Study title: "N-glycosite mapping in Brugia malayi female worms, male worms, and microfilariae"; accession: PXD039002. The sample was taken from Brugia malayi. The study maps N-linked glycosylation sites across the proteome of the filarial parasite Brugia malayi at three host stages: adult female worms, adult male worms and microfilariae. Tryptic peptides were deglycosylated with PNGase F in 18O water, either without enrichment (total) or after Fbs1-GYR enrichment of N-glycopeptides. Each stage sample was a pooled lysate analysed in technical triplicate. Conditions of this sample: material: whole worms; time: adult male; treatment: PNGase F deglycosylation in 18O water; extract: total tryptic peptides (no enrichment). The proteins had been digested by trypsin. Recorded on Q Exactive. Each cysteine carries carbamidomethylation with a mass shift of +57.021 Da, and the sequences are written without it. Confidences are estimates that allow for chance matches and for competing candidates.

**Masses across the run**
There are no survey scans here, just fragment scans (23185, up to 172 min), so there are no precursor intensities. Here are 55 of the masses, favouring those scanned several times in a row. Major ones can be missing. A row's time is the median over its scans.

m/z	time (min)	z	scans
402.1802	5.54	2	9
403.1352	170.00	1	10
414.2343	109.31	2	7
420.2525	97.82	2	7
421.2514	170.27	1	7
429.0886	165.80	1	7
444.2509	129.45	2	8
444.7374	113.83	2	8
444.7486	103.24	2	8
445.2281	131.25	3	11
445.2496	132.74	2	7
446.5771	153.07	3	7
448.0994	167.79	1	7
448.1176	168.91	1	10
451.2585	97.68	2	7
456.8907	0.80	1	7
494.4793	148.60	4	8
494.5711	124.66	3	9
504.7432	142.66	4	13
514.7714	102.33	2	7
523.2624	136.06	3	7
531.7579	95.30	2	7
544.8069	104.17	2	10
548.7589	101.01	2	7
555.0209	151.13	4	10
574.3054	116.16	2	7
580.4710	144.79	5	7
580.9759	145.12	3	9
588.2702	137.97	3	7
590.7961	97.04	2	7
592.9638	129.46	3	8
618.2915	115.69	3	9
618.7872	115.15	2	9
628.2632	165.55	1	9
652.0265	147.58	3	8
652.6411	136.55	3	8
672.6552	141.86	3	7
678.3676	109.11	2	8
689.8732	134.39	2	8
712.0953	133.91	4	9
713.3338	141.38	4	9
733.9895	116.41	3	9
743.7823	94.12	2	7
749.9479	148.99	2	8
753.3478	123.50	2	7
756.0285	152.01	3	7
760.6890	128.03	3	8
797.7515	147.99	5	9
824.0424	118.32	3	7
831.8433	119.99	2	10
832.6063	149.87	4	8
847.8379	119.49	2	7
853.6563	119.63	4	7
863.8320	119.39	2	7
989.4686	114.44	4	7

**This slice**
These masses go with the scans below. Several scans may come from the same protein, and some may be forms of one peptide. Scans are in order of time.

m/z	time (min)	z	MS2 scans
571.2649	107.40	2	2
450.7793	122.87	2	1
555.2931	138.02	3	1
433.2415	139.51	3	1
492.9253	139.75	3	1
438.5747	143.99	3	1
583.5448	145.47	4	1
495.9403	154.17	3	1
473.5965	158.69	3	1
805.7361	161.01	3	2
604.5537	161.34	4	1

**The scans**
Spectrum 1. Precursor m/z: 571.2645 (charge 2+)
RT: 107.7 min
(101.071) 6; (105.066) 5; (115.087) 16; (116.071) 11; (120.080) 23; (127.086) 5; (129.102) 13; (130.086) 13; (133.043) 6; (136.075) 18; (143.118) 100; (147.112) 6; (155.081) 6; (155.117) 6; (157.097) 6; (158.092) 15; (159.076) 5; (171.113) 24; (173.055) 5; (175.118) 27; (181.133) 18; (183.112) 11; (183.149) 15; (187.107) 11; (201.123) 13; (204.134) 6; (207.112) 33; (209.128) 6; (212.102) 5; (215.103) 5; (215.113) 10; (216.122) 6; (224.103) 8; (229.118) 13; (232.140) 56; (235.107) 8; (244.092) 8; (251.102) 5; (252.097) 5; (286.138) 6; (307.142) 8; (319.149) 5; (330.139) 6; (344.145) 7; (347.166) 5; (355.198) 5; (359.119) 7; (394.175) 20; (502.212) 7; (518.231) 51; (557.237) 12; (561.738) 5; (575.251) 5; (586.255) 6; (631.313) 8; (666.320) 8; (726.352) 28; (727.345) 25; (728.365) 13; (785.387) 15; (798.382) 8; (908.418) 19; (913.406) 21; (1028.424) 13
Proposed sequence: LDDAGIYSCK
Confidence in the match: 99%
From: Immunoglobulin I-set domain containing protein (Bm2092, A0A4E9FFJ6)
Interpreted peaks:
* 147.112 = y1 +K
* 307.142 = y2 +C
* 394.175 = y3 +S
* 557.237 = y4 +Y
* 727.345 = y6 +GI
* 798.382 = y7 +A
* 913.406 = y8 +D
* 1028.424 = y9 +D
* 229.118 = b2 +LD
* 344.145 = b3 +D
* 129.102 = y1-H2O
* 130.086 = y1-NH3
* 201.123 = a2
* 244.092 = internal DAG
* 359.119 = internal DDAG
* 133.043 = imm(C(cam))
* 136.075 = imm(Y)

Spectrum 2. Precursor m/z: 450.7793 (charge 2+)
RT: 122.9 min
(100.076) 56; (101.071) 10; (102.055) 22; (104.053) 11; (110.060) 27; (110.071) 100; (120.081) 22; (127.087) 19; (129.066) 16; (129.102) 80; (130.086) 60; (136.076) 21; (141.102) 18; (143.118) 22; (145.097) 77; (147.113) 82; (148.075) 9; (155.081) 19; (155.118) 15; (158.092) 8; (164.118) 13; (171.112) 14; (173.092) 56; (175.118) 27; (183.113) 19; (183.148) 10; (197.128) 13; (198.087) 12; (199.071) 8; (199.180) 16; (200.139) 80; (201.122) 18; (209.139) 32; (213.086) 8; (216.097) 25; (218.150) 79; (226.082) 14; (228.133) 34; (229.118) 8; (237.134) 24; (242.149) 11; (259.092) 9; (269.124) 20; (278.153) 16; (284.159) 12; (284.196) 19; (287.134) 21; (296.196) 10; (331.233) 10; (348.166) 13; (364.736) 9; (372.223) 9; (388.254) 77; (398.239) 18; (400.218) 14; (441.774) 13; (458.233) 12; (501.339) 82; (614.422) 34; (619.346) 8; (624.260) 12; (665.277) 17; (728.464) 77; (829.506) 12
Proposed sequence: ATNIIGIAK
Confidence in the match: 99%
From: Immunoglobulin I-set domain containing protein (Bm2092, A0A4E9FFJ6)
Interpreted peaks:
* 147.113 = y1 +K
* 218.150 = y2 +A
* 331.233 = y3 +I
* 388.254 = y4 +G
* 501.339 = y5 +I
* 614.422 = y6 +I
* 728.464 = y7 +N
* 364.736 = y7++
* 829.506 = y8 +T
* 173.092 = b2 +AT
* 287.134 = b3 +N
* 400.218 = b4 +I
* 129.102 = y1-H2O
* 130.086 = y1-NH3
* 200.139 = y2-H2O
* 201.122 = y2-NH3
* 155.081 = b2-H2O
* 269.124 = b3-H2O
* 145.097 = a2
* 372.223 = a4
* 441.774 = precursor-H2O++
* 143.118 = internal IG-CO
* 171.112 = internal IG
* 198.087 = internal TN-H2O
* 216.097 = internal TN
* 228.133 = internal NI
* 242.149 = internal GIA
* 284.196 = internal IIG
* 398.239 = internal NIIG

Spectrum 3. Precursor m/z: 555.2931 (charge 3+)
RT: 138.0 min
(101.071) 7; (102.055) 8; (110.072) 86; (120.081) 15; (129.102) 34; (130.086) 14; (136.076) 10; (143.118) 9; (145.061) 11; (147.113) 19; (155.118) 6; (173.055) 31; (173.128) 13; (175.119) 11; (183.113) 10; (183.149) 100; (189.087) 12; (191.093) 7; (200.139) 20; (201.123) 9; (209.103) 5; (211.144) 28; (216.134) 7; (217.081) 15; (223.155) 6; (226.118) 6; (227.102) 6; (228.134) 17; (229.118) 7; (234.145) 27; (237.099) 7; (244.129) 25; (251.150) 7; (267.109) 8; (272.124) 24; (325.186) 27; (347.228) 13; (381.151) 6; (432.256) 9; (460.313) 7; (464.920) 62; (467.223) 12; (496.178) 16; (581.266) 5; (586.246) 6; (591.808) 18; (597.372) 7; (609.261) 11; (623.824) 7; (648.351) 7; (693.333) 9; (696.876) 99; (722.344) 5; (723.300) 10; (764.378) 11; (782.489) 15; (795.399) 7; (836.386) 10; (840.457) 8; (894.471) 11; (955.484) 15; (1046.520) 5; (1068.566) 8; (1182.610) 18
Proposed sequence: DGVPINIDNEHIISK
Confidence in the match: 99%
From: Immunoglobulin I-set domain containing protein (Bm2092, A0A4E9FFJ6)
Interpreted peaks:
* 147.113 = y1 +K
* 234.145 = y2 +S
* 347.228 = y3 +I
* 460.313 = y4 +I
* 597.372 = y5 +H
* 840.457 = y7 +NE
* 955.484 = y8 +D
* 1068.566 = y9 +I
* 1182.610 = y10 +N
* 591.808 = y10++
* 648.351 = y11++ +I
* 696.876 = y12++ +P
* 464.920 = y12+++
* 173.055 = b2 +DG
* 272.124 = b3 +V
* 129.102 = y1-H2O
* 130.086 = y1-NH3
* 216.134 = y2-H2O
* 145.061 = a2
* 244.129 = a3
* 173.128 = internal IS-CO
* 183.113 = internal IS-H2O
* 183.149 = internal PI-CO
* 200.139 = internal IN-CO
* 201.123 = internal IS
* 211.144 = internal PI
* 223.155 = internal HI-CO
* 228.134 = internal IN
* 229.118 = internal ID
* 251.150 = internal HI
* 267.109 = internal EH
* 325.186 = internal PIN
* 381.151 = internal NEH
* 496.178 = internal DNEH
* 102.055 = imm(E)
* 110.072 = imm(H)

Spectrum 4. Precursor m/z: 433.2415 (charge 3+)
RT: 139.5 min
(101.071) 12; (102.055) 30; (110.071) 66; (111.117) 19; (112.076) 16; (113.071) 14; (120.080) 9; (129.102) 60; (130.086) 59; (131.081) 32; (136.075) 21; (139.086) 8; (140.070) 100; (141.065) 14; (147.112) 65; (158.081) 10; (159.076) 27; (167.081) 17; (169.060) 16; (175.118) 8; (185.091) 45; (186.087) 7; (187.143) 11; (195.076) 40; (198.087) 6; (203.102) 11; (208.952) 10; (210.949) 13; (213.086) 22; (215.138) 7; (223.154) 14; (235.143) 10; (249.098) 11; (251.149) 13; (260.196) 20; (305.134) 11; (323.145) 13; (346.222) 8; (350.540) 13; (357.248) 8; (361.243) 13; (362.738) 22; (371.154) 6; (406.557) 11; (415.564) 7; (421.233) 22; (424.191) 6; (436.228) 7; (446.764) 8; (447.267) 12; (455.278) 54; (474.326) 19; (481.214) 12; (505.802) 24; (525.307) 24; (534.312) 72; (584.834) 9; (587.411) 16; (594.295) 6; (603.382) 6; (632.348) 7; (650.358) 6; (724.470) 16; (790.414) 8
Proposed sequence: ETGTGQHILTIK
Confidence in the match: 99%
From: Immunoglobulin I-set domain containing protein (Bm2092, A0A4E9FFJ6)
Interpreted peaks:
* 147.112 = y1 +K
* 260.196 = y2 +I
* 361.243 = y3 +T
* 474.326 = y4 +L
* 587.411 = y5 +I
* 724.470 = y6 +H
* 362.738 = y6++
* 455.278 = y8++ +GQ
* 505.802 = y9++ +T
* 534.312 = y10++ +G
* 584.834 = y11++ +T
* 129.102 = y1-H2O
* 130.086 = y1-NH3
* 446.764 = y8-NH3++
* 525.307 = y10-H2O++
* 213.086 = b2-H2O
* 371.154 = b4-H2O
* 102.055 = a1
* 203.102 = a2
* 131.081 = internal TG-CO
* 141.065 = internal TG-H2O
* 159.076 = internal TG
* 186.087 = internal GQ
* 187.143 = internal LT-CO
* 215.138 = internal LT
* 223.154 = internal HI-CO
* 251.149 = internal HI
* 323.145 = internal GQH
* 424.191 = internal TGQH
* 436.228 = internal GQHI
* 101.071 = imm(Q)
* 110.071 = imm(H)

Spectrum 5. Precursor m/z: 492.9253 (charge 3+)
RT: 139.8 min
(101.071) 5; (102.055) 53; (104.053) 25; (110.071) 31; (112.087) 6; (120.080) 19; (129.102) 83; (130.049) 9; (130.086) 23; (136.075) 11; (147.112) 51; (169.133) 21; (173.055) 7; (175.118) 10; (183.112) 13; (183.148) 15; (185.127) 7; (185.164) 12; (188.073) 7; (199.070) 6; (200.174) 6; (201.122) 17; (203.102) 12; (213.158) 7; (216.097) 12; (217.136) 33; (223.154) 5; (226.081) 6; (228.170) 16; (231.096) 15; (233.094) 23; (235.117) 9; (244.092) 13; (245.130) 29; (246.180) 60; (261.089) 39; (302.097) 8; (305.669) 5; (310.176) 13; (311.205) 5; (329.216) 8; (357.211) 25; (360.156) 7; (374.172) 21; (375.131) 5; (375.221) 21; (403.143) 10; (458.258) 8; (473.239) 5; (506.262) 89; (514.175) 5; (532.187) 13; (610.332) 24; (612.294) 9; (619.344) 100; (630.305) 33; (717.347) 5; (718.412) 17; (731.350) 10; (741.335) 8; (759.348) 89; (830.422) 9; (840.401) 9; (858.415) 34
Proposed sequence: KVTEGDEVIMEVK
Confidence in the match: 99%
From: Immunoglobulin I-set domain containing protein (Bm2092, A0A4E9FFJ6)
Interpreted peaks:
* 147.112 = y1 +K
* 246.180 = y2 +V
* 375.221 = y3 +E
* 506.262 = y4 +M
* 619.344 = y5 +I
* 310.176 = y5++
* 718.412 = y6 +V
* 228.170 = b2 +KV
* 329.216 = b3 +T
* 458.258 = b4 +E
* 630.305 = b6 +GD
* 759.348 = b7 +E
* 858.415 = b8 +V
* 129.102 = y1-H2O
* 130.086 = y1-NH3
* 357.211 = y3-H2O
* 830.422 = y7-NH3
* 311.205 = b3-H2O
* 612.294 = b6-H2O
* 741.335 = b7-H2O
* 840.401 = b8-H2O
* 200.174 = a2
* 731.350 = a7
* 173.055 = internal GD
* 183.112 = internal VT-H2O
* 185.164 = internal VI-CO
* 201.122 = internal VT
* 203.102 = internal TE-CO
* 213.158 = internal VI
* 217.136 = internal IM-CO
* 231.096 = internal TE
* 233.094 = internal ME-CO
* 245.130 = internal IM
* 261.089 = internal ME
* 302.097 = internal EGD
* 360.156 = internal MEV
* 374.172 = internal IME
* 403.143 = internal TEGD
* 473.239 = internal EVIM
* 102.055 = imm(E)
* 104.053 = imm(M)

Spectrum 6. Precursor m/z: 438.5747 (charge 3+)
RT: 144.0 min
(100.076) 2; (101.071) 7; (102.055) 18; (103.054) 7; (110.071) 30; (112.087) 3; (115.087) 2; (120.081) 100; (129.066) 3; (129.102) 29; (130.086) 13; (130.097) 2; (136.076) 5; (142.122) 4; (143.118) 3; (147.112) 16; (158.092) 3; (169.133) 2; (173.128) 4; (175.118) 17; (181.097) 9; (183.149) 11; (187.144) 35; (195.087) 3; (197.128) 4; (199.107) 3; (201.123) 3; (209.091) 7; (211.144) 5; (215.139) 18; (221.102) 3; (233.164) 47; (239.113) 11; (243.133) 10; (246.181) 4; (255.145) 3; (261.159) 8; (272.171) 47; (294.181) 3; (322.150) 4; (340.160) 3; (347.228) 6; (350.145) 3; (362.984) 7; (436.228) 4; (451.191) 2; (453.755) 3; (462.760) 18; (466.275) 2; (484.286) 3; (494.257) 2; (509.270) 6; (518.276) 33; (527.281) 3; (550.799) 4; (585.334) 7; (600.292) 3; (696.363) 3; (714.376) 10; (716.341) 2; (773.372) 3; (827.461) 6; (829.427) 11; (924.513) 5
Proposed sequence: FIEPLETHTVK
Confidence in the match: 99%
From: Immunoglobulin I-set domain containing protein (Bm2092, A0A4E9FFJ6)
Interpreted peaks:
* 147.112 = y1 +K
* 246.181 = y2 +V
* 347.228 = y3 +T
* 484.286 = y4 +H
* 585.334 = y5 +T
* 714.376 = y6 +E
* 827.461 = y7 +L
* 924.513 = y8 +P
* 462.760 = y8++
* 527.281 = y9++ +E
* 261.159 = b2 +FI
* 129.102 = y1-H2O
* 130.086 = y1-NH3
* 466.275 = y4-H2O
* 696.363 = y6-H2O
* 453.755 = y8-H2O++
* 518.276 = y9-H2O++
* 233.164 = a2
* 173.128 = internal TV-CO
* 183.149 = internal PL-CO
* 201.123 = internal TV
* 211.144 = internal PL
* 215.139 = internal IE-CO
* 221.102 = internal TH-H2O
* 239.113 = internal TH
* 243.133 = internal IE
* 322.150 = internal THT-H2O
* 340.160 = internal THT
* 102.055 = imm(E)
* 110.071 = imm(H)
* 120.081 = imm(F)

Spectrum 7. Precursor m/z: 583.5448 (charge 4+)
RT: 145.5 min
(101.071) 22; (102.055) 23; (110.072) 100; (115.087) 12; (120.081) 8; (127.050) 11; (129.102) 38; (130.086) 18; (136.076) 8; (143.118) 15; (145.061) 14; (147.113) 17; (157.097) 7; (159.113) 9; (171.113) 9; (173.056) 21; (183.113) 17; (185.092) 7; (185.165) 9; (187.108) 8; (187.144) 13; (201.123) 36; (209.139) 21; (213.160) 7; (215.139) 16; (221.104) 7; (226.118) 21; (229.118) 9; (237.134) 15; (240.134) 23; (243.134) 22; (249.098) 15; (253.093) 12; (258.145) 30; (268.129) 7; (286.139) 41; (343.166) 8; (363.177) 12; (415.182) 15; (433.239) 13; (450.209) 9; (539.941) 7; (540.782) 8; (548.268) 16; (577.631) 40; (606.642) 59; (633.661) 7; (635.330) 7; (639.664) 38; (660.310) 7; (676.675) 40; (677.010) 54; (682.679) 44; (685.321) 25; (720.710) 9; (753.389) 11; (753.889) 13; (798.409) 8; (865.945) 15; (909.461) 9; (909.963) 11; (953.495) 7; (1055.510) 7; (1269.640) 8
Proposed sequence: DGLEVSPQHVTIEQLHDGTQK
Confidence in the match: 99%
From: Immunoglobulin I-set domain containing protein (Bm2092, A0A4E9FFJ6)
Interpreted peaks:
* 147.113 = y1 +K
* 433.239 = y4 +GTQ
* 548.268 = y5 +D
* 685.321 = y6 +H
* 343.166 = y6++
* 798.409 = y7 +L
* 1055.510 = y9 +EQ
* 1269.640 = y11 +TI
* 635.330 = y11++
* 753.389 = y13++ +HV
* 865.945 = y15++ +PQ
* 577.631 = y15+++
* 909.461 = y16++ +S
* 606.642 = y16+++
* 639.664 = y17+++ +V
* 682.679 = y18+++ +E
* 173.056 = b2 +DG
* 286.139 = b3 +L
* 415.182 = b4 +E
* 129.102 = y1-H2O
* 130.086 = y1-NH3
* 268.129 = b3-H2O
* 145.061 = a2
* 258.145 = a3
* 143.118 = internal GL-CO
* 157.097 = internal SP-CO
* 159.113 = internal VS-CO
* 171.113 = internal GL
* 183.113 = internal VT-H2O
* 185.092 = internal SP
* 187.108 = internal VS
* 187.144 = internal TI-CO
* 201.123 = internal VT
* 209.139 = internal HV-CO
* 215.139 = internal TI
* 226.118 = internal PQ
* 229.118 = internal EV
* 237.134 = internal HV
* 243.134 = internal LE
* 253.093 = internal HD
* 363.177 = internal PQH
* 450.209 = internal SPQH
* 101.071 = imm(Q)
* 102.055 = imm(E)
* 110.072 = imm(H)
* 753.889 = y13++ M+1
* 909.963 = y16++ M+1

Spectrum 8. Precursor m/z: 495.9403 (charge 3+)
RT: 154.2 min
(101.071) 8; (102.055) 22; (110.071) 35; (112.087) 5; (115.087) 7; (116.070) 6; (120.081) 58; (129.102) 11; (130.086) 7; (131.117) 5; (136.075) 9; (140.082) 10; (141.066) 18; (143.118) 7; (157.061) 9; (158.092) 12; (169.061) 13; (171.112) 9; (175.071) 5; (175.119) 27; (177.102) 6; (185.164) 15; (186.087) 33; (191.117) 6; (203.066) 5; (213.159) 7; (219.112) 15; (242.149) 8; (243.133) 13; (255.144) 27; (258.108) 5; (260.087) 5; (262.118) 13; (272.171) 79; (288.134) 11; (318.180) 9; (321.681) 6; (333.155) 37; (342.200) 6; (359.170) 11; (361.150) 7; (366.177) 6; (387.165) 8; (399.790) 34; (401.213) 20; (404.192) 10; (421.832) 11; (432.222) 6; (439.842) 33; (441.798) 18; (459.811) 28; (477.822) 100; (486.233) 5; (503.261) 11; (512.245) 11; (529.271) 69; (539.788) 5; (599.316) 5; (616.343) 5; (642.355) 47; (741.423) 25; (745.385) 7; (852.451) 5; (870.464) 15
Proposed sequence: ANFAVLEVLQEPR
Confidence in the match: 99%
From: Immunoglobulin I-set domain containing protein (Bm2092, A0A4E9FFJ6)
Interpreted peaks:
* 175.119 = y1 +R
* 272.171 = y2 +P
* 401.213 = y3 +E
* 529.271 = y4 +Q
* 642.355 = y5 +L
* 321.681 = y5++
* 741.423 = y6 +V
* 870.464 = y7 +E
* 186.087 = b2 +AN
* 333.155 = b3 +F
* 404.192 = b4 +A
* 503.261 = b5 +V
* 616.343 = b6 +L
* 745.385 = b7 +E
* 255.144 = y2-NH3
* 512.245 = y4-NH3
* 852.451 = y7-H2O
* 169.061 = b2-NH3
* 387.165 = b4-NH3
* 486.233 = b5-NH3
* 599.316 = b6-NH3
* 158.092 = a2
* 143.118 = internal AV-CO
* 171.112 = internal AV
* 185.164 = internal VL-CO
* 191.117 = internal FA-CO
* 213.159 = internal VL
* 219.112 = internal FA
* 242.149 = internal LQ
* 243.133 = internal LE
* 258.108 = internal QE
* 262.118 = internal NF
* 318.180 = internal FAV
* 342.200 = internal VLE
* 432.222 = internal NFAV
* 101.071 = imm(Q)
* 102.055 = imm(E)
* 112.087 = imm(R-NH3)
* 120.081 = imm(F)

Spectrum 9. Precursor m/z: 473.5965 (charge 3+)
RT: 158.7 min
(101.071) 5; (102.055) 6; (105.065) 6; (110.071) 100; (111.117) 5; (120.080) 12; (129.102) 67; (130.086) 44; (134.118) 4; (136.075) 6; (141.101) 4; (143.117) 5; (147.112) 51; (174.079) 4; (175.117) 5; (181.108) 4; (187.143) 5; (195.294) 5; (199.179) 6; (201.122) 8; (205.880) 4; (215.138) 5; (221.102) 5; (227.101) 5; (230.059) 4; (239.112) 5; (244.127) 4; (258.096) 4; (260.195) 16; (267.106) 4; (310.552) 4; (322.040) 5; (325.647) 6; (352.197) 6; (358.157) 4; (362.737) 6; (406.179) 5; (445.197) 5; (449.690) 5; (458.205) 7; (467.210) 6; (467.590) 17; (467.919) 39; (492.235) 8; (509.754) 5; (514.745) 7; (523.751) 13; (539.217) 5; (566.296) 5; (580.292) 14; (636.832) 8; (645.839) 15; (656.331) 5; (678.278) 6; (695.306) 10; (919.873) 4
Proposed sequence: KDEQGHHTLIIK
Confidence in the match: 99%
From: Immunoglobulin I-set domain containing protein (Bm2092, A0A4E9FFJ6)
Interpreted peaks:
* 147.112 = y1 +K
* 260.195 = y2 +I
* 187.143 = y3++ +I
* 362.737 = y6++ +HTL
* 645.839 = y11++
* 244.127 = b2 +KD
* 695.306 = b6
* 467.210 = b8++ +HT
* 523.751 = b9++ +L
* 580.292 = b10++ +I
* 636.832 = b11++ +I
* 129.102 = y1-H2O
* 130.086 = y1-NH3
* 227.101 = b2-NH3
* 678.278 = b6-NH3
* 458.205 = b8-H2O++
* 514.745 = b9-H2O++
* 467.590 = precursor-H2O+++
* 467.919 = precursor-NH3+++
* 215.138 = internal TL
* 221.102 = internal HT-H2O
* 239.112 = internal HT
* 352.197 = internal HTL
* 101.071 = imm(Q)
* 102.055 = imm(E)
* 110.071 = imm(H)

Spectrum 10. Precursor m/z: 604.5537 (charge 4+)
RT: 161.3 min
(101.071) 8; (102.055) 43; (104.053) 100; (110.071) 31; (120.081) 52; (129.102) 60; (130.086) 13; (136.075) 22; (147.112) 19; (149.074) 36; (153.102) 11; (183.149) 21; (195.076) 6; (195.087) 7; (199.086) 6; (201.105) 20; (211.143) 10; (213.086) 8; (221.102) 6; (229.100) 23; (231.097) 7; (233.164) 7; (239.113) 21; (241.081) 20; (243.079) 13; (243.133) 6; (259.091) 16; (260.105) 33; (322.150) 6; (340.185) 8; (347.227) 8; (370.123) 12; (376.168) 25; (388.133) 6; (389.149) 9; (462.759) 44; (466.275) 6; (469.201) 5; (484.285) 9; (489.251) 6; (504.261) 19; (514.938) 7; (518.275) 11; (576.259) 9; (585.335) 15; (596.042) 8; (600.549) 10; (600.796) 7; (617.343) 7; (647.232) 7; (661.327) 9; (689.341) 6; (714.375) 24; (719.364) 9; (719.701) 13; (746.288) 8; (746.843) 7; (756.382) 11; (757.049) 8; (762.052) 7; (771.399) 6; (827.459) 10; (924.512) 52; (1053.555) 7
Relative to scan 6, the neutral mass is about 1101.48 Da heavier. Shared peaks include that scan's y1, y3, y4, y5, y6, y7, y8 and y8++.
Proposed sequence: MQEEEVKPMFIEPLETHTVK
Confidence in the match: 99%
From: Immunoglobulin I-set domain containing protein (Bm2092, A0A4E9FFJ6)
Interpreted peaks:
* 147.112 = y1 +K
* 347.227 = y3 +TV
* 484.285 = y4 +H
* 585.335 = y5 +T
* 714.375 = y6 +E
* 827.459 = y7 +L
* 924.512 = y8 +P
* 462.759 = y8++
* 1053.555 = y9 +E
* 771.399 = y13++
* 719.364 = y18+++
* 762.052 = y19+++ +Q
* 260.105 = b2 +MQ
* 389.149 = b3 +E
* 647.232 = b5 +EE
* 129.102 = y1-H2O
* 130.086 = y1-NH3
* 466.275 = y4-H2O
* 518.275 = y9-H2O++
* 243.079 = b2-NH3
* 183.149 = internal PL-CO
* 201.105 = internal PM-CO
* 211.143 = internal PL
* 213.086 = internal ET-H2O
* 221.102 = internal TH-H2O
* 229.100 = internal PM
* 231.097 = internal ET
* 239.113 = internal TH
* 241.081 = internal EE-H2O
* 243.133 = internal IE
* 259.091 = internal EE
* 340.185 = internal IEP
* 370.123 = internal EEE-H2O
* 376.168 = internal PMF
* 388.133 = internal EEE
* 469.201 = internal ETHT
* 489.251 = internal PMFI
* 504.261 = internal KPMF
* 101.071 = imm(Q)
* 102.055 = imm(E)
* 104.053 = imm(M)
* 110.071 = imm(H)
* 120.081 = imm(F)
* 719.701 = y18+++ M+1

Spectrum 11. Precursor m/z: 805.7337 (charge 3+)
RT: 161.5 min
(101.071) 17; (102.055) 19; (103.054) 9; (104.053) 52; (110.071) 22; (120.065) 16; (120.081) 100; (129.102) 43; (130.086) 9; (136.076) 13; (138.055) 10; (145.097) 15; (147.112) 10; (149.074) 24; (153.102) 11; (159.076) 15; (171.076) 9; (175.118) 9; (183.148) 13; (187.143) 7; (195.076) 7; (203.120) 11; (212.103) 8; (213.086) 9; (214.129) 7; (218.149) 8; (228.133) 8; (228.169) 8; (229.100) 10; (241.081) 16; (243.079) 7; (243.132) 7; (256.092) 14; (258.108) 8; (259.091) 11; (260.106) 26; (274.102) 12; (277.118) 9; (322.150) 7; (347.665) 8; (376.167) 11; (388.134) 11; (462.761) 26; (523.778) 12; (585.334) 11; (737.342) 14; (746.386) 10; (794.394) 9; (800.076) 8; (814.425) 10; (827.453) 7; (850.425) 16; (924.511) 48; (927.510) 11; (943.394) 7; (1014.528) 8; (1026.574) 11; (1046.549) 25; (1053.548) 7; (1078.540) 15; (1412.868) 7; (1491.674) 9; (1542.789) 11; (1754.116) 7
The same neutral mass as scan 10, in a different charge state and at about the same time. Recurring here: that scan's b2, y1, y5, y7, y8, y8++ and y9.
Proposed sequence: MQEEEVKPMFIEPLETHTVK
Confidence in the match: 90%
From: Immunoglobulin I-set domain containing protein (Bm2092, A0A4E9FFJ6)
Interpreted peaks:
* 147.112 = y1 +K
* 585.334 = y5
* 827.453 = y7 +LE
* 924.511 = y8 +P
* 462.761 = y8++
* 1053.548 = y9 +E
* 1078.540 = y18++
* 260.106 = b2 +MQ
* 1491.674 = b12
* 129.102 = y1-H2O
* 130.086 = y1-NH3
* 228.169 = y2-H2O
* 243.079 = b2-NH3
* 737.342 = b12-H2O++
* 376.167 = internal PMF
* 388.134 = internal EEE
* 101.071 = imm(Q)
* 102.055 = imm(E)
* 104.053 = imm(M)
* 110.071 = imm(H)
* 120.081 = imm(F)

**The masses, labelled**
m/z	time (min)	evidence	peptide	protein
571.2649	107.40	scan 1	LDDAGIYSCK	Immunoglobulin I-set domain containing protein (A0A4E9FFJ6)
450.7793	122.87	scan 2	ATNIIGIAK	Immunoglobulin I-set domain containing protein (A0A4E9FFJ6)
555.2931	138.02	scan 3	DGVPINIDNEHIISK	Immunoglobulin I-set domain containing protein (A0A4E9FFJ6)
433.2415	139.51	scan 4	ETGTGQHILTIK	Immunoglobulin I-set domain containing protein (A0A4E9FFJ6)
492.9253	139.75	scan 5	KVTEGDEVIMEVK	Immunoglobulin I-set domain containing protein (A0A4E9FFJ6)
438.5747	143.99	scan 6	FIEPLETHTVK	Immunoglobulin I-set domain containing protein (A0A4E9FFJ6)
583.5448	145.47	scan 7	DGLEVSPQHVTIEQLHDGTQK	Immunoglobulin I-set domain containing protein (A0A4E9FFJ6)
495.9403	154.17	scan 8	ANFAVLEVLQEPR	Immunoglobulin I-set domain containing protein (A0A4E9FFJ6)
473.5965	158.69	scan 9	KDEQGHHTLIIK	Immunoglobulin I-set domain containing protein (A0A4E9FFJ6)
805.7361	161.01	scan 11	MQEEEVKPMFIEPLETHTVK	Immunoglobulin I-set domain containing protein (A0A4E9FFJ6)
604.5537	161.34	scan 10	MQEEEVKPMFIEPLETHTVK	Immunoglobulin I-set domain containing protein (A0A4E9FFJ6)

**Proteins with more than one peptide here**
- Scans 1, 2, 3, 4, 5, 6, 7, 8, 9, 10 and 11: 10 peptides of Immunoglobulin I-set domain containing protein (Bm2092, A0A4E9FFJ6). These scans cover residues 2555-2567, 2693-2704, 2729-2741, 2806-2815, 2914-2922, 2972-2998, 3133-3152 and 3284-3304 of its 7570 residues.